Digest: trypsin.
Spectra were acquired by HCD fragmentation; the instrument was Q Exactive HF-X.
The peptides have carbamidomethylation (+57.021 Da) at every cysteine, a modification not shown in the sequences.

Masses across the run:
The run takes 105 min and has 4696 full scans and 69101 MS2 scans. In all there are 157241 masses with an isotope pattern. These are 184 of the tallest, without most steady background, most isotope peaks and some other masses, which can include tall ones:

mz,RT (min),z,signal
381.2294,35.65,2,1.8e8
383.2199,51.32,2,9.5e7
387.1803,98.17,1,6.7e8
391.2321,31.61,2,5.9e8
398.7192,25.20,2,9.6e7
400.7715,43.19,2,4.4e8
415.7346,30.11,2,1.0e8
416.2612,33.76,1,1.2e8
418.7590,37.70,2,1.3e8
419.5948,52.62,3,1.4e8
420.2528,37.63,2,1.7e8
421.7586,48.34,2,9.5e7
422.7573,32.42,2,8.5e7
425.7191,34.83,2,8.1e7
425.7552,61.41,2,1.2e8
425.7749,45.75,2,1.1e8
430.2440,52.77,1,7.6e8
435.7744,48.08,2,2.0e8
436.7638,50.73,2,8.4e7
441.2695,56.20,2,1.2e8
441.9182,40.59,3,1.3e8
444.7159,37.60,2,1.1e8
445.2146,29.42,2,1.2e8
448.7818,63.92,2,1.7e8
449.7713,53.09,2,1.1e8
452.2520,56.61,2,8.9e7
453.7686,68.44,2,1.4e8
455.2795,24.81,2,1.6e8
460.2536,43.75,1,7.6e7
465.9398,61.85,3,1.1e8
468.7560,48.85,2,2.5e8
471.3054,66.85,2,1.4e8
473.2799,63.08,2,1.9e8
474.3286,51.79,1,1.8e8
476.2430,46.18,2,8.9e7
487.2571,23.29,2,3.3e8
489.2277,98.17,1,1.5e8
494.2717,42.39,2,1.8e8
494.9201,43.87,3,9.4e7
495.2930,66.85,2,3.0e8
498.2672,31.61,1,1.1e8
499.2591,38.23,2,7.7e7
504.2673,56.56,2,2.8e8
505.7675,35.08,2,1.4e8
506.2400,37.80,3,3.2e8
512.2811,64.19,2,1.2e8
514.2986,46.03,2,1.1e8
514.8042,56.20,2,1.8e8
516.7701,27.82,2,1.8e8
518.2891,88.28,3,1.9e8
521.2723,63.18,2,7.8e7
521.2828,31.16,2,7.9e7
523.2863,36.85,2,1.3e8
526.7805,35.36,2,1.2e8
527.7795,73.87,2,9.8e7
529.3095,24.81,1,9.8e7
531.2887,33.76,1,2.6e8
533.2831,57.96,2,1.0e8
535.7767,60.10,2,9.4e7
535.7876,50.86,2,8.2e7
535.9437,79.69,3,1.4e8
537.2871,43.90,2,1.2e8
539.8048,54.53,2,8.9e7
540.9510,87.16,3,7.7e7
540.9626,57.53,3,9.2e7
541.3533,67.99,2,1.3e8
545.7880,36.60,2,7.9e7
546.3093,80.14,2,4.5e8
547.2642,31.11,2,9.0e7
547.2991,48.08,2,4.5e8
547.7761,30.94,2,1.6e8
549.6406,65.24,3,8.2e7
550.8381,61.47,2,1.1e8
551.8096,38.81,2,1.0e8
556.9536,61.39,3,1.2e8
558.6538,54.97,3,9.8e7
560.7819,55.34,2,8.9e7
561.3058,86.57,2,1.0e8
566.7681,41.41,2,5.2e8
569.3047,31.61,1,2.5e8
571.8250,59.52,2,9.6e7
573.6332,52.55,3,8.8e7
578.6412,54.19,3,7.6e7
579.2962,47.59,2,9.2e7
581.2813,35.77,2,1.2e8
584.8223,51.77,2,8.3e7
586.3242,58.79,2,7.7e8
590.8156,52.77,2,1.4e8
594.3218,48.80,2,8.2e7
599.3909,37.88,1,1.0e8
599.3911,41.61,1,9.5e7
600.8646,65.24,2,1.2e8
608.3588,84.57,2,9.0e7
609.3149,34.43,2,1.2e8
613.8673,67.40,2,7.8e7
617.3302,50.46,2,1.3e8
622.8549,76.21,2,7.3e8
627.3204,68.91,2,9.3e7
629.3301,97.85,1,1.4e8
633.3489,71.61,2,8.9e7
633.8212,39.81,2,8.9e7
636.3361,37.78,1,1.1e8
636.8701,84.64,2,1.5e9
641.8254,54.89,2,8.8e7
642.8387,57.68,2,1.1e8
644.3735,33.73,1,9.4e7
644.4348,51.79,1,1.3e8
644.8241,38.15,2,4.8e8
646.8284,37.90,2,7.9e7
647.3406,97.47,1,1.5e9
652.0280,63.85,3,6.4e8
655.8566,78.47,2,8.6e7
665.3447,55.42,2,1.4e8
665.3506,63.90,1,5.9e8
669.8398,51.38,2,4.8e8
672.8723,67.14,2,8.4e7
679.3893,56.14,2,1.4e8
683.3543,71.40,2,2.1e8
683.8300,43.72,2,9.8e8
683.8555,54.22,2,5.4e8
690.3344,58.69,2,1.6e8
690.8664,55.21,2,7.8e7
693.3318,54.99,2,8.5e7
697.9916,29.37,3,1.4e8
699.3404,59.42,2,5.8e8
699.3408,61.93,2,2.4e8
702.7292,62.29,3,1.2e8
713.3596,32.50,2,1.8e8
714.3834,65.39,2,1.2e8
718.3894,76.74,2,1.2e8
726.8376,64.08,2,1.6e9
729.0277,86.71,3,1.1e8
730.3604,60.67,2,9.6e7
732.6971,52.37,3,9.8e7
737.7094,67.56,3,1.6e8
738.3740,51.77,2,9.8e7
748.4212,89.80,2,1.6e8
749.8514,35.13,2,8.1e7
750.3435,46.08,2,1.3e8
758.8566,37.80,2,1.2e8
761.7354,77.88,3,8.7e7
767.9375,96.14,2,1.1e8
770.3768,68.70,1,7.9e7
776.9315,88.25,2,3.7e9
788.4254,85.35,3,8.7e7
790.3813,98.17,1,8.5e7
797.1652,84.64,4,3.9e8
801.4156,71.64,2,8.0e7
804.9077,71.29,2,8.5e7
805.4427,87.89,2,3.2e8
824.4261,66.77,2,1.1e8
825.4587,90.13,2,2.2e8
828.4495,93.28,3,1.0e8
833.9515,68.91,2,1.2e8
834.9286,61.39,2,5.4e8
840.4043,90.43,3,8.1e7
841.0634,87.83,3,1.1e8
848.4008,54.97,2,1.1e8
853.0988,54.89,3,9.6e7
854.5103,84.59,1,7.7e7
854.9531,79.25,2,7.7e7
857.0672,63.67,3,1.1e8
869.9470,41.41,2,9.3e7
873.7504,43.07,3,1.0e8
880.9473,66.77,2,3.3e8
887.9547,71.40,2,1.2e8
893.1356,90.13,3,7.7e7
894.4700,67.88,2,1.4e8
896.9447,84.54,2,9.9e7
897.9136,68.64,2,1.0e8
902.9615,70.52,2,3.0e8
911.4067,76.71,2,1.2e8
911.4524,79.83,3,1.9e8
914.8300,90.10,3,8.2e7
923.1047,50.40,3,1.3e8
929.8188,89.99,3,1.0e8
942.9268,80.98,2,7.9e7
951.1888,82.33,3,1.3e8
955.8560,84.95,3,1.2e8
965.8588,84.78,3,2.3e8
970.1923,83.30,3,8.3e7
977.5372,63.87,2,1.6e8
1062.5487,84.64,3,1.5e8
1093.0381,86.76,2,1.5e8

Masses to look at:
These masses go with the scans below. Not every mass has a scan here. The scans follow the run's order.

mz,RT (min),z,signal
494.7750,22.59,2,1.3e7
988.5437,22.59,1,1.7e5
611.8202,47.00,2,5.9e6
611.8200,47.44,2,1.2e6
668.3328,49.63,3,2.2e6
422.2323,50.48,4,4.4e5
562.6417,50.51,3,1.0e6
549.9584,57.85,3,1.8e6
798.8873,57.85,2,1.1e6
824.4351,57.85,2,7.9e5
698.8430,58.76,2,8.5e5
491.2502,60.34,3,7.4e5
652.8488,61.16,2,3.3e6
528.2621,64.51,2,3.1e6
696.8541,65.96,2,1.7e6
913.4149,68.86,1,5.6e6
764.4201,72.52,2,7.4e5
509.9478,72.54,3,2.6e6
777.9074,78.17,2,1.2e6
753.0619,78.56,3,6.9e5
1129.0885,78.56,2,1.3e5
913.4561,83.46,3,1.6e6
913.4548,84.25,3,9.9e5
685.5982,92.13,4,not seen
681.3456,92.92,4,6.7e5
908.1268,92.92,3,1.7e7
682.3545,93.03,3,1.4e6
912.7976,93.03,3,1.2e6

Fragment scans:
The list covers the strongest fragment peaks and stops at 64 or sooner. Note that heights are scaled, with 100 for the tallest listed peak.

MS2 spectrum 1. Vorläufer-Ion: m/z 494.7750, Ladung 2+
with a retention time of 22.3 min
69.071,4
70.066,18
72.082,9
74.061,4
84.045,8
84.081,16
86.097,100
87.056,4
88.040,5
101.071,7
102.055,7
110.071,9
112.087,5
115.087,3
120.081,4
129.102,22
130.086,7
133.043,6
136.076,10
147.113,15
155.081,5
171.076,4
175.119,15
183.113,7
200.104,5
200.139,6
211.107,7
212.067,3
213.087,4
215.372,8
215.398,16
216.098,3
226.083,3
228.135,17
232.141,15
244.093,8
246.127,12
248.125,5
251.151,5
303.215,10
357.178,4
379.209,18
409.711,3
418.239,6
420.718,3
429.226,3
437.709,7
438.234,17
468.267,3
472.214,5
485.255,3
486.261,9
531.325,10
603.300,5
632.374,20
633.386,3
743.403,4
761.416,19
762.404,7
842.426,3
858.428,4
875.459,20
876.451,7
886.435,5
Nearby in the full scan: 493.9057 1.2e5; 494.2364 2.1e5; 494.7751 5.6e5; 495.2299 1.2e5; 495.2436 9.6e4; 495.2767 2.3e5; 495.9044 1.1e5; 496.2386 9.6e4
Candidates, best first:
- INETLDRK, confident
Peaks accounted for: imm(T) = 74.061, imm(E-H2O) = 84.045, imm(K-NH3) = 84.081, imm(L/I) = 86.097, imm(N) = 87.056, imm(D) = 88.040, imm(E) = 102.055, imm(R-NH3) = 112.087, y1-H2O = 129.102, y1-NH3 = 130.086, y1 = 147.113, a2 = 200.139, b2-NH3 = 211.107, internal NE-CO = 216.098, internal NE-H2O = 226.083, b2 = 228.135, internal NE = 244.093, y2 = 303.215, b3 = 357.178, y3 = 418.239, y7-H2O++ = 429.226, y7++ = 438.234, precursor-NH3++ = 486.261, y4 = 531.325, y5 = 632.374, y6-H2O = 743.403, y6 = 761.416, y7-NH3 = 858.428, y7 = 875.459

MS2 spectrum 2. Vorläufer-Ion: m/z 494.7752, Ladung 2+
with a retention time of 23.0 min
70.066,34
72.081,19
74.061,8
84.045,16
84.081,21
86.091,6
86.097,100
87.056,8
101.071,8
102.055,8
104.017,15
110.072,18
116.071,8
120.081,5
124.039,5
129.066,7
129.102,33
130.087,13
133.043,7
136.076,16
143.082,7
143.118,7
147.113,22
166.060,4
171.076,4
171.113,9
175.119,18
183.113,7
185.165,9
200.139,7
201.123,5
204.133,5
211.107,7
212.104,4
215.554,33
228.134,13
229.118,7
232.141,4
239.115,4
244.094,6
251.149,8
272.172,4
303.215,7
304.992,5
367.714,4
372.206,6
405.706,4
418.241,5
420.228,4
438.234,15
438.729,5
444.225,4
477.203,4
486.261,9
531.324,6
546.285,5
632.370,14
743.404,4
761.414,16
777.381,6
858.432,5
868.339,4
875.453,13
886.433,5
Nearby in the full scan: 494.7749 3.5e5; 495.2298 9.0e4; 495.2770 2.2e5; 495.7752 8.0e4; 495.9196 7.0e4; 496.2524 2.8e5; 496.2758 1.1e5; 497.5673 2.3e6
The same precursor as scan 1. Shared peaks include that scan's y1, y2, y3, y4, y5, y6, y7 and y7++.
Candidates, best first:
- INETLDRK, confident
Peaks accounted for: imm(T) = 74.061, imm(E-H2O) = 84.045, imm(K-NH3) = 84.081, imm(L/I) = 86.097, imm(N) = 87.056, imm(E) = 102.055, y1-H2O = 129.102, y1-NH3 = 130.087, y1 = 147.113, a2 = 200.139, b2-NH3 = 211.107, b2 = 228.134, y2 = 303.215, y6-H2O++ = 372.206, y3 = 418.241, y7++ = 438.234, precursor-NH3++ = 486.261, y4 = 531.324, y5 = 632.370, y6-H2O = 743.404, y6 = 761.414, y7-NH3 = 858.432, y7 = 875.453

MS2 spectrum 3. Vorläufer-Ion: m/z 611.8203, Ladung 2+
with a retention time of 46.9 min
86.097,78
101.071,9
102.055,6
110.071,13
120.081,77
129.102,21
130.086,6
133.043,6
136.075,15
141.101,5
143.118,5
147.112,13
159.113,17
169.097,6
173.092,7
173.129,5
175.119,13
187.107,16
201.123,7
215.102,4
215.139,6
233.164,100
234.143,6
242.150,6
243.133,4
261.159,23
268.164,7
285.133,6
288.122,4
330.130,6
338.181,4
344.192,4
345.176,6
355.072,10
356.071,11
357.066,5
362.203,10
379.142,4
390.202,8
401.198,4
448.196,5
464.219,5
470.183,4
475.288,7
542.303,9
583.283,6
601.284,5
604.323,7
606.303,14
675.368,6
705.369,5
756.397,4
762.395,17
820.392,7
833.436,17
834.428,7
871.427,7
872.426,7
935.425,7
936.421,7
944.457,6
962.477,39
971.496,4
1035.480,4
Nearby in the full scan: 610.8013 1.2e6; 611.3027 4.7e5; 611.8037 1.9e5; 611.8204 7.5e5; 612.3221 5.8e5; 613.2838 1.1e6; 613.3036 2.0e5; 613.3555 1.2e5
Candidates, best first:
- FIEASAELQSK, confident
Peaks accounted for: imm(L/I) = 86.097, imm(Q) = 101.071, imm(E) = 102.055, imm(F) = 120.081, y1-H2O = 129.102, y1-NH3 = 130.086, y1 = 147.112, internal IE-CO = 215.139, a2 = 233.164, y2 = 234.143, internal LQ = 242.150, internal IE = 243.133, b2 = 261.159, y6++ = 338.181, y3-H2O = 344.192, y3-NH3 = 345.176, y3 = 362.203, b3 = 390.202, y4 = 475.288, y5 = 604.323, y6 = 675.368, y7 = 762.395, y8 = 833.436, y9-H2O = 944.457, y9 = 962.477, b9-H2O = 971.496

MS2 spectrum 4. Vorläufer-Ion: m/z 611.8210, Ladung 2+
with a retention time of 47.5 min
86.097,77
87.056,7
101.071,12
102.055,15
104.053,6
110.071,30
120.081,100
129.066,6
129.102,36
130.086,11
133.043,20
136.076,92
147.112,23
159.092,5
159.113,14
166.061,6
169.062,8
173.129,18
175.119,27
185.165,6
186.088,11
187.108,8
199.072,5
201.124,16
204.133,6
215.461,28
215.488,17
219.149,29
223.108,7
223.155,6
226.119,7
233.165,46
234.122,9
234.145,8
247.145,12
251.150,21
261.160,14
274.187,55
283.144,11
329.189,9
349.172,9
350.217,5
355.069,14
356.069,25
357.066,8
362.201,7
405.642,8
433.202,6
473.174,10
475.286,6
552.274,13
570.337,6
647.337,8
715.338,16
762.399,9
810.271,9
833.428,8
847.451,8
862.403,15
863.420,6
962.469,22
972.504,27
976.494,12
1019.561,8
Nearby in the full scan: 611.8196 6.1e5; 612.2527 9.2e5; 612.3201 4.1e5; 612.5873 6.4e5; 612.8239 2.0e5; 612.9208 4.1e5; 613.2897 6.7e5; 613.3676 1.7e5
Same precursor as scan 3. Recurring here: scan 3's b2, y1, y2, y3, y4, y7, y8 and y9.
Candidates, best first:
- FIEASAELQSK, confident
Peaks accounted for: imm(L/I) = 86.097, imm(Q) = 101.071, imm(E) = 102.055, imm(F) = 120.081, y1-H2O = 129.102, y1-NH3 = 130.086, y1 = 147.112, a2 = 233.165, y2 = 234.145, b2 = 261.160, y3 = 362.201, y4 = 475.286, y7 = 762.399, y8 = 833.428, y9 = 962.469

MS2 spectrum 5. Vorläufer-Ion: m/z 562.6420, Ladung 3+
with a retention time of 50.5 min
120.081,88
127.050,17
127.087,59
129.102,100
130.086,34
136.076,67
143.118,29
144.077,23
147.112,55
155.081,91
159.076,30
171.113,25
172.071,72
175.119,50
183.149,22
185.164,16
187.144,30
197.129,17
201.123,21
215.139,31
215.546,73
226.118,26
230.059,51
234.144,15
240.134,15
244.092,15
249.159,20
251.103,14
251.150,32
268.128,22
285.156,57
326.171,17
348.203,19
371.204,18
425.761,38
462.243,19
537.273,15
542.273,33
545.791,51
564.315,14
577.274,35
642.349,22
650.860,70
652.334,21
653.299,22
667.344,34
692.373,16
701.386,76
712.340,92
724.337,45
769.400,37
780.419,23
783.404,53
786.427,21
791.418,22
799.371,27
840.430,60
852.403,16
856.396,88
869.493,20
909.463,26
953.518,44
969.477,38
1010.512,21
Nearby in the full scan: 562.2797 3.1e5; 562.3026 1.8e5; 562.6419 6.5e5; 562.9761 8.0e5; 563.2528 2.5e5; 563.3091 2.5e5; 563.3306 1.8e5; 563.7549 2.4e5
Candidates, best first:
- NGLTPLHLAVQGNHSK, confident
Peaks accounted for: y1-H2O = 129.102, y1-NH3 = 130.086, a2 = 144.077, y1 = 147.112, b2 = 172.071, y2 = 234.144, b3-NH3 = 268.128, b3 = 285.156, internal PLH = 348.203, y3 = 371.204, y10-NH3++ = 537.273, y5 = 542.273, y10++ = 545.791, b11-NH3++ = 564.315, y12-NH3++ = 642.349, y12++ = 650.860, y6-NH3 = 653.299, y13-H2O++ = 692.373, y13++ = 701.386, y7 = 769.400, y8 = 840.430, y9 = 953.518

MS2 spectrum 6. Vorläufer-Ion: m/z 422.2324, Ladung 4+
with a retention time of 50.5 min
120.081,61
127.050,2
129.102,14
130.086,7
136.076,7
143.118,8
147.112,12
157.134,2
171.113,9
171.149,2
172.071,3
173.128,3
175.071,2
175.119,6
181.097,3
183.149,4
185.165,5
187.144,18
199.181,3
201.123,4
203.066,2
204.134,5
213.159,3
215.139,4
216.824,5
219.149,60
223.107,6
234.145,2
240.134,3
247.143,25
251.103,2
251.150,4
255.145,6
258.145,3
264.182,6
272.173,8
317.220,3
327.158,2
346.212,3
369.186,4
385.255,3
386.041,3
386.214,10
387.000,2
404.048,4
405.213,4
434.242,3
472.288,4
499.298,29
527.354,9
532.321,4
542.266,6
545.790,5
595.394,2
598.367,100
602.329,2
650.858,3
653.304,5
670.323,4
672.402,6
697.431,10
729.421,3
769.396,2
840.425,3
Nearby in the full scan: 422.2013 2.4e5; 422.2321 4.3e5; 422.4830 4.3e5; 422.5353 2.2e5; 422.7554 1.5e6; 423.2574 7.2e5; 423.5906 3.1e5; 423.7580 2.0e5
Same neutral mass as scan 5, at another charge and at about the same time. The peaks in common include scan 5's b2, y1, y2, y5, y7, y8, y10++ and y12++.
Candidates, best first:
- NGLTPLHLAVQGNHSK, fairly confident
Peaks accounted for: y1-H2O = 129.102, y1-NH3 = 130.086, y1 = 147.112, b2 = 172.071, y2 = 234.145, y12+++ = 434.242, y5 = 542.266, y10++ = 545.790, y11++ = 602.329, y12++ = 650.858, y6-NH3 = 653.304, y6 = 670.323, y7 = 769.396, y8 = 840.425

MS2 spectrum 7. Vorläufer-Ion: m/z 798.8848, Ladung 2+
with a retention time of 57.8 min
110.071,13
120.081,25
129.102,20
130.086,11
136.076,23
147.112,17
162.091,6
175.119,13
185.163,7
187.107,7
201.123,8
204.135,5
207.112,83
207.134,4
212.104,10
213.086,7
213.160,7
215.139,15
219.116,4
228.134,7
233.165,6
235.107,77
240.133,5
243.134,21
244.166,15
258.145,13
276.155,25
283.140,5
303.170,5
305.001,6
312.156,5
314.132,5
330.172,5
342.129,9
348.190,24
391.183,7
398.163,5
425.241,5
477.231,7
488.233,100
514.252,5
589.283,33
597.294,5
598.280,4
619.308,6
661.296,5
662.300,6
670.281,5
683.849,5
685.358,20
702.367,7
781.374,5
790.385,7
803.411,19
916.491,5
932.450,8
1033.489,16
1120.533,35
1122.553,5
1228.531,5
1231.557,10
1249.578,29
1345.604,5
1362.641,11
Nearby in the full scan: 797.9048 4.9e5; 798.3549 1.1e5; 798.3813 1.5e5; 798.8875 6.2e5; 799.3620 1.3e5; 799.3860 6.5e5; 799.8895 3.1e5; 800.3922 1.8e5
Candidates, best first:
- SFIESTETLTPDEK, confident
Peaks accounted for: imm(F) = 120.081, y1-H2O = 129.102, y1-NH3 = 130.086, y1 = 147.112, a2 = 207.112, internal PD = 213.086, internal TL = 215.139, b2 = 235.107, internal IE = 243.134, y2-H2O = 258.145, y2 = 276.155, internal TPD = 314.132, internal PDE = 342.129, b3 = 348.190, y3 = 391.183, b4 = 477.231, y4 = 488.233, y5 = 589.283, y6 = 702.367, y7 = 803.411, y8 = 932.450, y9 = 1033.489, y10 = 1120.533, y11-H2O = 1231.557, y11 = 1249.578, y12 = 1362.641

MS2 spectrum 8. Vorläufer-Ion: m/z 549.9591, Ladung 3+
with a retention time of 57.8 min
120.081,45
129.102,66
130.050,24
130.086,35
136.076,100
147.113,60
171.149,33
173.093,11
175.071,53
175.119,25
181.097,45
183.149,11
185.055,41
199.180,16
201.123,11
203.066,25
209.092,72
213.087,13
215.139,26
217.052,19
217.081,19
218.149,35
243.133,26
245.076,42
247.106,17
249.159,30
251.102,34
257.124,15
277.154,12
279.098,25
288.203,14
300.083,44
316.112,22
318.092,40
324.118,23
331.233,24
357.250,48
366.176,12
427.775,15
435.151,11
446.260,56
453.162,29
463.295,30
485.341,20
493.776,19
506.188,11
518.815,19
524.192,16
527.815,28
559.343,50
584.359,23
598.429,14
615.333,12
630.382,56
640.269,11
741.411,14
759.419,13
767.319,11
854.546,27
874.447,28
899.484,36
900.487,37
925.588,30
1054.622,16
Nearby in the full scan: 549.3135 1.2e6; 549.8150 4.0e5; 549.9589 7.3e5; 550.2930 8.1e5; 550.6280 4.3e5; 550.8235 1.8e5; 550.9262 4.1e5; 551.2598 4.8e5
Candidates, best first:
- DSDYLEAGAQVK(me)PLK, leaning
Peaks accounted for: y1-H2O = 129.102, y1-NH3 = 130.086, imm(Y) = 136.076, y1 = 147.113, a2 = 175.071, b2-H2O = 185.055, b2 = 203.066, internal GAQ = 257.124, b3-H2O = 300.083, b3 = 318.092, y3 = 357.250, y8++ = 427.775, y9++ = 463.295, y10-H2O++ = 518.815, y10++ = 527.815, y11++ = 584.359, y5 = 598.429, y8 = 854.546, y9 = 925.588, y10 = 1054.622

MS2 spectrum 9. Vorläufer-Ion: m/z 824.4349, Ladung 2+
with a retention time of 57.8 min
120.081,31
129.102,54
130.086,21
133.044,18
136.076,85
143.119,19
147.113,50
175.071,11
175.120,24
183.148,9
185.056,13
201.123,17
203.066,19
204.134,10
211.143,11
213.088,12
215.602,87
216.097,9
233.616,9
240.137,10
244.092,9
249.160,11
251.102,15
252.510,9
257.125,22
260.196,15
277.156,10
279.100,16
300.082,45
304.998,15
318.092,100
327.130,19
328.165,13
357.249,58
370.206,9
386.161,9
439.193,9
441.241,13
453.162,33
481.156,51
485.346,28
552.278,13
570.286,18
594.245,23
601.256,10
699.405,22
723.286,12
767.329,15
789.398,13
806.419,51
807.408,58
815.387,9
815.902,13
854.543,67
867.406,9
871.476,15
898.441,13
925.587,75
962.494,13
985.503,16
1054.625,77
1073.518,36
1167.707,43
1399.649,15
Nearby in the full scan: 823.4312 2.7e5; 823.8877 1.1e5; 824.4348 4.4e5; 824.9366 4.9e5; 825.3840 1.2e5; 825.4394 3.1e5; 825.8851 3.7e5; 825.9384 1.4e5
Candidates, best first: none found

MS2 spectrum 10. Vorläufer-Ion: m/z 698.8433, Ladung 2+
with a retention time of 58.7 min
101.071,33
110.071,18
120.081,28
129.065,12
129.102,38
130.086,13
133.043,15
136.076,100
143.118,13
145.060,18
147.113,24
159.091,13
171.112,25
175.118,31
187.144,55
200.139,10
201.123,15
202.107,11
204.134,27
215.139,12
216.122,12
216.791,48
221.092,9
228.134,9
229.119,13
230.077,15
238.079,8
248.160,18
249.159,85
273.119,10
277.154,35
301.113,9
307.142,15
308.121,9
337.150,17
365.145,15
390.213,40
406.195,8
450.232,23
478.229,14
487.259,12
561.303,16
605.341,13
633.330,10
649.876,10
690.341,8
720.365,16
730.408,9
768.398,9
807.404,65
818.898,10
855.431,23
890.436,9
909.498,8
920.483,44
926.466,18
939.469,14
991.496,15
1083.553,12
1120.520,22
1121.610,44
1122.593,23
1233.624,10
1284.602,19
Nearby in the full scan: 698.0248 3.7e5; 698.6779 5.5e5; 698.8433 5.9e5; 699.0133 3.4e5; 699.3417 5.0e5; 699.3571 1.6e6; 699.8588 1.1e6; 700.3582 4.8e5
Candidates, best first:
- YIETCLDNLAGK, confident
Peaks accounted for: y1-H2O = 129.102, y1-NH3 = 130.086, imm(C(cam)) = 133.043, imm(Y) = 136.076, y1 = 147.113, y2 = 204.134, a2 = 249.159, b2 = 277.154, b3 = 406.195, y7 = 730.408, y8 = 890.436, y9 = 991.496, y10 = 1120.520, y11 = 1233.624

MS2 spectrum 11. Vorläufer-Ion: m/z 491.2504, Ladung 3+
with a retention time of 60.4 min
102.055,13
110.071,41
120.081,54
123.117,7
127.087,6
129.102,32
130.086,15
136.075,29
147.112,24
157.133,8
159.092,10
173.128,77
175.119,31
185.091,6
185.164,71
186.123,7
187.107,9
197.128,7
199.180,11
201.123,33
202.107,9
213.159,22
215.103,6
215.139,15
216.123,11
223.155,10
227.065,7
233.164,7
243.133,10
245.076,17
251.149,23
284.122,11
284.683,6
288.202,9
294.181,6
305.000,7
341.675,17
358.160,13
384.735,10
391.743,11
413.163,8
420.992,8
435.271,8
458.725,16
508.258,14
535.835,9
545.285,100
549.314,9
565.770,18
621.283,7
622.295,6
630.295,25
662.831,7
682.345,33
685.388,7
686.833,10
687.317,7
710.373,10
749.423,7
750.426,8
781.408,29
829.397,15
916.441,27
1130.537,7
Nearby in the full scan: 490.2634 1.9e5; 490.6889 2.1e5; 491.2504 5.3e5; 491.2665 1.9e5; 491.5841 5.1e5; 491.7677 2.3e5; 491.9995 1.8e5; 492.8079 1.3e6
Candidates, best first:
- VLEDVSFHPCLR, confident
Peaks accounted for: imm(E) = 102.055, imm(H) = 110.071, imm(F) = 120.081, y1 = 175.119, a2 = 185.164, internal VS = 187.107, b2 = 213.159, internal DV = 215.103, internal LE-CO = 215.139, internal ED-H2O = 227.065, internal LE = 243.133, internal ED = 245.076, y2 = 288.202, y5++ = 341.675, internal LED = 358.160, y7++ = 458.725, y8++ = 508.258, y4 = 545.285, y9++ = 565.770, y10-H2O++ = 621.283, y10++ = 630.295, y5 = 682.345, y11++ = 686.833, y7 = 916.441, y9 = 1130.537

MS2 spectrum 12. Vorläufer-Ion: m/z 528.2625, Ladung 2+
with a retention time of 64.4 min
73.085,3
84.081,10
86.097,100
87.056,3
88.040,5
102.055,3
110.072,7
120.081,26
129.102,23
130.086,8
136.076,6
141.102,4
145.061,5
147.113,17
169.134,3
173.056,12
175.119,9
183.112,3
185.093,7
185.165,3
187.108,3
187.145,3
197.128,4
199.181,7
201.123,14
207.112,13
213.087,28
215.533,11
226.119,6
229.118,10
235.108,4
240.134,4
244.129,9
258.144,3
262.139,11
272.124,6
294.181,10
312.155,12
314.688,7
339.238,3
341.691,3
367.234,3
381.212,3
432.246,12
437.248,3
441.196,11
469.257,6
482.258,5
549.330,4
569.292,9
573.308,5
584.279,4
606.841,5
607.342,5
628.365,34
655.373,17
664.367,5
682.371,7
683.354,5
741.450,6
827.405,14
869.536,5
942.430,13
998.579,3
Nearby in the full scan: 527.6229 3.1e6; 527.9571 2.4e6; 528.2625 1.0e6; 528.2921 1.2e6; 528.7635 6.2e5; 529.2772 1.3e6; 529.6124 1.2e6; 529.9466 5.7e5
Candidates, best first:
- LDGSVDFFR, fairly confident
Peaks accounted for: imm(L/I) = 86.097, imm(D) = 88.040, imm(F) = 120.081, y1 = 175.119, a2 = 201.123, internal GSV-H2O = 226.119, b2 = 229.118, internal GSV = 244.129, a3 = 258.144, y3 = 469.257, y4 = 584.279, y5 = 683.354, y7 = 827.405, y8 = 942.430

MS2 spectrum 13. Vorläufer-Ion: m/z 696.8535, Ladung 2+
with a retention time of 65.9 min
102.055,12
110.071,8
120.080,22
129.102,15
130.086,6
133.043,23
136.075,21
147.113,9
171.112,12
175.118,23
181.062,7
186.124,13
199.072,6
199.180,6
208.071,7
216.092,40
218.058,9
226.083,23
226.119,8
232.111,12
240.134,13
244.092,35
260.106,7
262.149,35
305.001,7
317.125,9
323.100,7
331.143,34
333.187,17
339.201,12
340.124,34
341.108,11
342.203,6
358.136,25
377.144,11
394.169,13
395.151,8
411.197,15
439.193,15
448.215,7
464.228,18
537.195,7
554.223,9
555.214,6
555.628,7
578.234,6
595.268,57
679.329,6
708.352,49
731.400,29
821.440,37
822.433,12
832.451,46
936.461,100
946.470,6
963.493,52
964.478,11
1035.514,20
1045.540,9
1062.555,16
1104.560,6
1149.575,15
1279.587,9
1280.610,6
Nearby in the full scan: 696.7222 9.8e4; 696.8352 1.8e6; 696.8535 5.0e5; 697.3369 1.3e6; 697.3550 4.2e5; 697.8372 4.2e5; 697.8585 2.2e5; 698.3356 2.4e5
Candidates, best first:
- IGCVMTGLIADSR, confident
Peaks accounted for: imm(C(cam)) = 133.043, b2 = 171.112, y1 = 175.118, y2 = 262.149, internal GCV = 317.125, b3 = 331.143, y4 = 448.215, y7 = 731.400, y8 = 832.451, y9-NH3 = 946.470, y9 = 963.493, y10-NH3 = 1045.540, y10 = 1062.555

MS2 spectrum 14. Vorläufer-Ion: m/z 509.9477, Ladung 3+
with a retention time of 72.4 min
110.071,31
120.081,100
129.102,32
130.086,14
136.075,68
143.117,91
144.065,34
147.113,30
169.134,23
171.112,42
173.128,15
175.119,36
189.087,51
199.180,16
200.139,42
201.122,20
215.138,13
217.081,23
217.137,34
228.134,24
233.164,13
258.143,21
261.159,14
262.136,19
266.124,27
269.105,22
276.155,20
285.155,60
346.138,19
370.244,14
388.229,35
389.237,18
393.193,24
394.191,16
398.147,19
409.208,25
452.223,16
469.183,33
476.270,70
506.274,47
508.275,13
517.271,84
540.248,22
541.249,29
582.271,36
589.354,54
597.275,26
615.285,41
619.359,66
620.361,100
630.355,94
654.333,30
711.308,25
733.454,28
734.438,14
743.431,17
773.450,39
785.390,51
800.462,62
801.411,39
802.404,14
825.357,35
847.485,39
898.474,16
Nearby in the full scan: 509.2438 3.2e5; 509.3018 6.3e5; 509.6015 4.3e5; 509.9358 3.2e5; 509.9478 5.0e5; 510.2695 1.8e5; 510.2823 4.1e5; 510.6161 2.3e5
Candidates, best first:
- HQVSYLGLLENVR, confident
Peaks accounted for: imm(H) = 110.071, imm(Y) = 136.075, y1 = 175.119, b2 = 266.124, y3 = 388.229, b4 = 452.223, y4 = 517.271, b5-H2O = 597.275, b5 = 615.285, y5 = 630.355, y6 = 743.431, b7 = 785.390, y7 = 800.462, b8 = 898.474

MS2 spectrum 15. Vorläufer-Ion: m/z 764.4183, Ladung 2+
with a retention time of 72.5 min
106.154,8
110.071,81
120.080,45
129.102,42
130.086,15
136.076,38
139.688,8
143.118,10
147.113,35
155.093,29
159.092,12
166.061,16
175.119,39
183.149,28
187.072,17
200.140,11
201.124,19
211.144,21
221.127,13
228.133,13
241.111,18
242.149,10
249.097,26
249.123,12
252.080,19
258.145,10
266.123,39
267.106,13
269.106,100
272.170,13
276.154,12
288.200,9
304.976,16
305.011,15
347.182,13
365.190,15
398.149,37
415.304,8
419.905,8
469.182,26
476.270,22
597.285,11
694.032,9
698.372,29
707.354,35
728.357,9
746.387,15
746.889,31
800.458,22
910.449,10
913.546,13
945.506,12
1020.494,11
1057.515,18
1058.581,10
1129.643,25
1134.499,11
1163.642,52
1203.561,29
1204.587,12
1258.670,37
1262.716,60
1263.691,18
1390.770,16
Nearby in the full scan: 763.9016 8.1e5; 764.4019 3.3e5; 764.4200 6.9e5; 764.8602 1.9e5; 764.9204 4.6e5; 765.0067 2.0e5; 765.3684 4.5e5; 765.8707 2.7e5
Same neutral mass as scan 14, at another charge and at about the same time. Shared peaks include that scan's b2, y1 and y7.
Candidates, best first:
- HQVSYLGLLENVR, confident
Peaks accounted for: imm(H) = 110.071, imm(Y) = 136.076, y1 = 175.119, b2-NH3 = 249.097, b2 = 266.123, b3-H2O = 347.182, b3 = 365.190, b5-H2O = 597.285, y7 = 800.458, y8 = 913.546, y9-H2O = 1058.581, y10 = 1163.642, y11 = 1262.716, y12 = 1390.770

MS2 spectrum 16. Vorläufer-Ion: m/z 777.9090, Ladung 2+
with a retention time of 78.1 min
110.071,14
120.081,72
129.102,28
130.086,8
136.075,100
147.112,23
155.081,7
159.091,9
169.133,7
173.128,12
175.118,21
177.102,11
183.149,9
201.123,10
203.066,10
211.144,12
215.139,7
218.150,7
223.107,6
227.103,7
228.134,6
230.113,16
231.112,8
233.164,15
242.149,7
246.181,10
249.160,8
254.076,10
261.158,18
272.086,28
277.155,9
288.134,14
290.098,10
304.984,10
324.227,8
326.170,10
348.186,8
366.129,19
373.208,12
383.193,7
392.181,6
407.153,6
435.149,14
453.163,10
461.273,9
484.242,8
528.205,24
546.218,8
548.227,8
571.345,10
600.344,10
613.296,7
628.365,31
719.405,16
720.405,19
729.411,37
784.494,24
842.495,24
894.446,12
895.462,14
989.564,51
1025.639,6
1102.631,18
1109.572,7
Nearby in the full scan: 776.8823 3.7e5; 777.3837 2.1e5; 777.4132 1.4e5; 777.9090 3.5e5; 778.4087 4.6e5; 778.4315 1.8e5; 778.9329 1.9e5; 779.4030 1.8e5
Candidates, best first: unknown

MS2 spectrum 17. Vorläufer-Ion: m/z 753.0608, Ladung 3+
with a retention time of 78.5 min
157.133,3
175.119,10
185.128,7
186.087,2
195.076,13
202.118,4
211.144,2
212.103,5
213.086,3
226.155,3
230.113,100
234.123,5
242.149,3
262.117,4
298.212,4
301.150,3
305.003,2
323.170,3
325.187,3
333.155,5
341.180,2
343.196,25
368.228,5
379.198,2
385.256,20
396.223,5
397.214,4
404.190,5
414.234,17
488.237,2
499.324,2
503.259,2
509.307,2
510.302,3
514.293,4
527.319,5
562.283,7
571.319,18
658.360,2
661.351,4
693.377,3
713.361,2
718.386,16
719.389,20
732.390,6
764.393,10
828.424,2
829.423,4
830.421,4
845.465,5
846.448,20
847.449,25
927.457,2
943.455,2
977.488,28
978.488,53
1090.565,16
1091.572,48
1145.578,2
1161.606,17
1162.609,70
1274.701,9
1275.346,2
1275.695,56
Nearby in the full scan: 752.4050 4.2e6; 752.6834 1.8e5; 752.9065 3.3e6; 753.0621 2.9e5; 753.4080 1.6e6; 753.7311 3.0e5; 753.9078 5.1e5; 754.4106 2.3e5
Candidates, best first:
- NFAAVINPPQSCILAVGQTEK, fairly confident
Peaks accounted for: a2 = 234.123, b2 = 262.117, b3 = 333.155, b4 = 404.190, y8-H2O++ = 414.234, y4-NH3 = 488.237, b5 = 503.259, y5 = 562.283, y6 = 661.351, b7-NH3 = 713.361, y7 = 732.390, y14++ = 764.393, y8 = 845.465

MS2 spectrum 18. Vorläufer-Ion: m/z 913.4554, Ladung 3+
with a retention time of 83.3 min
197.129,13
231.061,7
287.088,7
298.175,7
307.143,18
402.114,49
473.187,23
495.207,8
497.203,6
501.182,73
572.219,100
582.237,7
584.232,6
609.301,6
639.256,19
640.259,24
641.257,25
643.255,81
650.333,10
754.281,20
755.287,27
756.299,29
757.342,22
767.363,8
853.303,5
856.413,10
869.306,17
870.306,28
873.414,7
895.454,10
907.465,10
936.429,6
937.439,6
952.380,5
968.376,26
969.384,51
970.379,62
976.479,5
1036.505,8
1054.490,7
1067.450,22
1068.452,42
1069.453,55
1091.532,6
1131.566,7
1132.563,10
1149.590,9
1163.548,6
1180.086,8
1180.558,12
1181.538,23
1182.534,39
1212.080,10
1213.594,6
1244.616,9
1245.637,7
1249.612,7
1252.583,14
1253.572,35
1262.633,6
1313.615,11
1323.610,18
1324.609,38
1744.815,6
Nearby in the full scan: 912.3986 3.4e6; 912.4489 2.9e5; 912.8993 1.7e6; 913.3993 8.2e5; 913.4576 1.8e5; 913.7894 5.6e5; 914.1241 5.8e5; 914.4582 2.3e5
Candidates, best first:
- LTTPTYGDLNHLVSATM(ox)SGITTCLR, fairly confident
Peaks accounted for: b2-H2O = 197.129, b3-H2O = 298.175, y5 = 650.333, y8 = 907.465, y9-H2O = 1036.505, y9 = 1054.490, y21-CH4SO++ = 1131.566, y21++ = 1163.548, y22-CH4SO++ = 1180.086, y22++ = 1212.080, b11 = 1213.594, y12-CH4SO = 1249.612, y23++ = 1262.633, y12 = 1313.615

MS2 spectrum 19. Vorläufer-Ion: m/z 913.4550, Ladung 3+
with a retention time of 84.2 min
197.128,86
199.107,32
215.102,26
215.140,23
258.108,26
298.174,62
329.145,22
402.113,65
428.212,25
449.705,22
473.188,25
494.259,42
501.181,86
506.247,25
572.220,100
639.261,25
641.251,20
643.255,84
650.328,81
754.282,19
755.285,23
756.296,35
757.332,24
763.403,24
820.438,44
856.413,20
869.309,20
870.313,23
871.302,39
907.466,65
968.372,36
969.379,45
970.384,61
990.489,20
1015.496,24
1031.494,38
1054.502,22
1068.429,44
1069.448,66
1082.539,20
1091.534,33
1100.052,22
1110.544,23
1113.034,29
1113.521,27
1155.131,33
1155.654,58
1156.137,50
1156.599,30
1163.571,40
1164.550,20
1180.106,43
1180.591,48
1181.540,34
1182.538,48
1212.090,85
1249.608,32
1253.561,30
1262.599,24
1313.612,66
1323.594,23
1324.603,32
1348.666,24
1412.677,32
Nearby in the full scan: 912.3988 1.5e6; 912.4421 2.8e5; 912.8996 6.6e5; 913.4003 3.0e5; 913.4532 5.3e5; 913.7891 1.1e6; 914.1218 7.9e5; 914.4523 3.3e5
Same precursor as scan 18. Recurring here: that scan's y5, y8, y9, y12, y21++ and y22++.
Candidates, best first:
- LTTPTYGDLNHLVSATM(ox)SGITTCLR, confident
Peaks accounted for: b2-H2O = 197.128, b2 = 215.140, b3-H2O = 298.174, y5 = 650.328, y6 = 763.403, y7 = 820.438, y8 = 907.466, y19++ = 1031.494, y9 = 1054.502, y20++ = 1113.034, y21++ = 1163.571, y22++ = 1212.090, y23++ = 1262.599, y12 = 1313.612, y13 = 1412.677

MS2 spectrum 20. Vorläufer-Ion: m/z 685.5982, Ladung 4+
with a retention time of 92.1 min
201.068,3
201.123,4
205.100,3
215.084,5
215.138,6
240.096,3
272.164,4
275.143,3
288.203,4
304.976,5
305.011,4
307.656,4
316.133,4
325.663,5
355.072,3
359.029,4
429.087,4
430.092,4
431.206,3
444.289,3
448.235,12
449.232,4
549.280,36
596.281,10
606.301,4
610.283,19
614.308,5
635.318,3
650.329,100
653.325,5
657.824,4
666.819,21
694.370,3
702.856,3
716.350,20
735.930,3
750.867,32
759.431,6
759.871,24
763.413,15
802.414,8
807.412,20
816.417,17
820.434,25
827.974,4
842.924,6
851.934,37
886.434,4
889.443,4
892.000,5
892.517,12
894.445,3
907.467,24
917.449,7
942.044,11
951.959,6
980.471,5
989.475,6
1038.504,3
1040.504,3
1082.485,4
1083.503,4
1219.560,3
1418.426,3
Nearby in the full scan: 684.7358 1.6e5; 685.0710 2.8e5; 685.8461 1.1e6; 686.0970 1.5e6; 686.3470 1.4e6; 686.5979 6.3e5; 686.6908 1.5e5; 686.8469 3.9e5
Candidates, best first:
- LTTPTYGDLNHLVSATM(ox)SGITTCLR as its M+1 isotope, leaning
- LTTP(ox)TYGDLNHLVSATMSGITTCLR as its M+1 isotope, doubtful
- LTTPTYGDLNH(ox)LVSATMSGITTCLR as its M+1 isotope, doubtful
Peaks accounted for, assuming the first: b2 = 215.138, y4++ = 275.143, y2 = 288.203, y5++ = 325.663, y3-NH3 = 431.206, y3 = 448.235, y4 = 549.280, y5 = 650.329, y6 = 763.413, y7-H2O = 802.414, y7 = 820.434, b16++ = 842.924, y8 = 907.467

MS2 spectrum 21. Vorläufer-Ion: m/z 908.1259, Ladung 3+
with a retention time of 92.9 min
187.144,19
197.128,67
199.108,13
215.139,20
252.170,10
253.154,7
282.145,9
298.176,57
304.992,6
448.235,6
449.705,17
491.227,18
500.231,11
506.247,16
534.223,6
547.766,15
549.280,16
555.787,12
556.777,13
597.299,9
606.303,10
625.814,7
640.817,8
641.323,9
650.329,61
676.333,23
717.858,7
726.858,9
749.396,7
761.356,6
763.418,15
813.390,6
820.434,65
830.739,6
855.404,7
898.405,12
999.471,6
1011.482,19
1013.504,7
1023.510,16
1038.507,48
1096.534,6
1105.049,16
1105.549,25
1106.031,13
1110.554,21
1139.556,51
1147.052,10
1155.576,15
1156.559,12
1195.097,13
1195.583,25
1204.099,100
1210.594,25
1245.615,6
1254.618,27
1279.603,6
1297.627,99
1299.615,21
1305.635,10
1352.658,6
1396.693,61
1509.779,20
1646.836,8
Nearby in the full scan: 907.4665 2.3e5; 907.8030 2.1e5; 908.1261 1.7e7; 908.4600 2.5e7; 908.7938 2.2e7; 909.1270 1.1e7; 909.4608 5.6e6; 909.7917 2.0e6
Compared with scan 19, the neutral mass is about 15.99 Da lighter. Recurring here: scan 19's b2, y5, y6 and y7. Moved by the same mass, divided by the ion's charge: scan 19's y9 to 1038.507, y12 to 1297.627, y13 to 1396.693, y19++ to 1023.510, y20++ to 1105.049.
Candidates, best first:
- LTTPTYGDLNHLVSATMSGITTCLR, confident
Peaks accounted for: a2 = 187.144, b2-H2O = 197.128, internal TP = 199.108, b2 = 215.139, b3-H2O = 298.176, y3 = 448.235, internal PTYGD = 534.223, y4 = 549.280, y5 = 650.329, y6 = 763.418, y7 = 820.434, y19++ = 1023.510, y9 = 1038.507, y20-NH3++ = 1096.534, y20++ = 1105.049, y20++ isotope = 1105.549, y10 = 1139.556, y21-NH3++ = 1147.052, y21++ = 1155.576, y22-H2O++ = 1195.097, b11-H2O = 1195.583, y22++ = 1204.099, y11 = 1210.594, y23-H2O++ = 1245.615, y23++ = 1254.618, y12-H2O = 1279.603, y12 = 1297.627, y13 = 1396.693, y14 = 1509.779, y15 = 1646.836

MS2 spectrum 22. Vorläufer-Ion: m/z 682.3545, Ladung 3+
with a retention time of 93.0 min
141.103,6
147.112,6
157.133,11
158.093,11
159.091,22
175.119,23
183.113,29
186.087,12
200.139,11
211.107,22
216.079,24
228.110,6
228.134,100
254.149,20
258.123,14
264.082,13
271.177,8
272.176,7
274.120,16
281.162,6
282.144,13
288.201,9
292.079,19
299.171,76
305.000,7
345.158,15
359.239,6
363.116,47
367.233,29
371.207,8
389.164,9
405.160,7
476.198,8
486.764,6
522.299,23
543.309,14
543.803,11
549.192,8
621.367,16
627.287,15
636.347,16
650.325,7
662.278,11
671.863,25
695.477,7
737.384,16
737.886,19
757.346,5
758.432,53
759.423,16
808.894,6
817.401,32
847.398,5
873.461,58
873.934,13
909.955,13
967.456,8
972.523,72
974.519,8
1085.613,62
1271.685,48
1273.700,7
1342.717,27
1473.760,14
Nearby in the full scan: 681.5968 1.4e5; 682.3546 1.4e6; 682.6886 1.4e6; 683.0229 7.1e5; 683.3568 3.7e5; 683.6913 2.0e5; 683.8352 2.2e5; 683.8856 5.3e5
Candidates, best first:
- LNALCMAWLVDHVYAIR, confident
Peaks accounted for: y1-NH3 = 158.093, imm(W) = 159.091, y1 = 175.119, internal NA = 186.087, a2 = 200.139, b2-NH3 = 211.107, b2 = 228.134, internal AW = 258.123, internal CM-CO = 264.082, a3 = 271.177, internal LC = 274.120, b3-H2O = 281.162, b3-NH3 = 282.144, y2 = 288.201, internal CM = 292.079, b3 = 299.171, internal ALC = 345.158, y3 = 359.239, internal CMA = 363.116, y6-NH3++ = 371.207, internal MAW = 389.164, internal LCM = 405.160, internal ALCM = 476.198, y8++ = 486.764, y4 = 522.299, y9++ = 543.309, internal CMAW = 549.192, y5 = 621.367, y10++ = 636.347, y11++ = 671.863, y12++ = 737.384, y12++ isotope = 737.886, b7-NH3 = 757.346, y6 = 758.432, y13-NH3++ = 808.894, y13++ = 817.401, y7 = 873.461, y14++ = 873.934, y8 = 972.523, y9 = 1085.613, y10 = 1271.685, y11 = 1342.717, y12 = 1473.760

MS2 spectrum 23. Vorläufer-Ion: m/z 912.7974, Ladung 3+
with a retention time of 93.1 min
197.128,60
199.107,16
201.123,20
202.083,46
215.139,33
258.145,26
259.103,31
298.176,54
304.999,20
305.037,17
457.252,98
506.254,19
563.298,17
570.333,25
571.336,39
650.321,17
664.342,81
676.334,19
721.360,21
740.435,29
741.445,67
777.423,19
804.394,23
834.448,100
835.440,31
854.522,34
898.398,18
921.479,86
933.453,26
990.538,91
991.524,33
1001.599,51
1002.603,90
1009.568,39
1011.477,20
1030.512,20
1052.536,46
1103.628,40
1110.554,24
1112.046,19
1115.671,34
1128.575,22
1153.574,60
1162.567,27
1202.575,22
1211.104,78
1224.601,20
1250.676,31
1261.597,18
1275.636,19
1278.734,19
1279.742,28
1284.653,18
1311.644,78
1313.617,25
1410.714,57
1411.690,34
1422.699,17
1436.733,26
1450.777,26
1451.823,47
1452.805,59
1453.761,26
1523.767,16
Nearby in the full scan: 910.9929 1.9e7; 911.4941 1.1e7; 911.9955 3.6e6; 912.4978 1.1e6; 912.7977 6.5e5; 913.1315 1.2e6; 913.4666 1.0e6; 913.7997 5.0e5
Compared with scan 21, the neutral mass is about 14.01 Da heavier. Shared peaks include scan 21's b2. Moved by the same mass: that scan's y4 to 563.298, y5 to 664.342, y6 to 777.423, y7 to 834.448, y9 to 1052.536.
Candidates, best first:
- LTTPTYGDLNHLVSATMSGITTCLR(me), fairly confident
Peaks accounted for: b2-H2O = 197.128, b2 = 215.139, internal VSA = 258.145, b3-H2O = 298.176, y4 = 563.298, y5 = 664.342, y6 = 777.423, y7 = 834.448, y8 = 921.479, y19++ = 1030.512, y9 = 1052.536, y20++ = 1112.046, y10 = 1153.574, y21++ = 1162.567, y22-NH3++ = 1202.575, y22++ = 1211.104, y11 = 1224.601, y23++ = 1261.597, y12 = 1311.644, y13 = 1410.714, y14 = 1523.767

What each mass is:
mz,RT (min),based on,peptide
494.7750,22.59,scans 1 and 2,INETLDRK
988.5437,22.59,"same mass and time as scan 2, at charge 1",INETLDRK
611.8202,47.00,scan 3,FIEASAELQSK
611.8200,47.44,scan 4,FIEASAELQSK
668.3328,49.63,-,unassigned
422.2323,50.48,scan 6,NGLTPLHLAVQGNHSK
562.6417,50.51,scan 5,NGLTPLHLAVQGNHSK
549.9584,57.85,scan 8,DSDYLEAGAQVK(me)PLK (uncertain)
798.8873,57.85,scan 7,SFIESTETLTPDEK
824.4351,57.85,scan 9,unassigned
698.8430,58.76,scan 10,YIETCLDNLAGK
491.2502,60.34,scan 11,VLEDVSFHPCLR
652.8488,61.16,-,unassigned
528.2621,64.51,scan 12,LDGSVDFFR
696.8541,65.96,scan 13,IGCVMTGLIADSR
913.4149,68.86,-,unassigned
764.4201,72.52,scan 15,HQVSYLGLLENVR
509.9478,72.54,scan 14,HQVSYLGLLENVR
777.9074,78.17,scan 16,unassigned
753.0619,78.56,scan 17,NFAAVINPPQSCILAVGQTEK
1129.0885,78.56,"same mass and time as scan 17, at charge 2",NFAAVINPPQSCILAVGQTEK
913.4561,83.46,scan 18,LTTPTYGDLNHLVSATM(ox)SGITTCLR
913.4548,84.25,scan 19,LTTPTYGDLNHLVSATM(ox)SGITTCLR
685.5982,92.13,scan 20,LTTPTYGDLNHLVSATM(ox)SGITTCLR as its M+1 isotope (site uncertain)
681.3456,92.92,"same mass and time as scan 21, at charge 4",LTTPTYGDLNHLVSATMSGITTCLR
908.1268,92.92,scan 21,LTTPTYGDLNHLVSATMSGITTCLR
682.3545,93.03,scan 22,LNALCMAWLVDHVYAIR
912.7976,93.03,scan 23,LTTPTYGDLNHLVSATMSGITTCLR(me)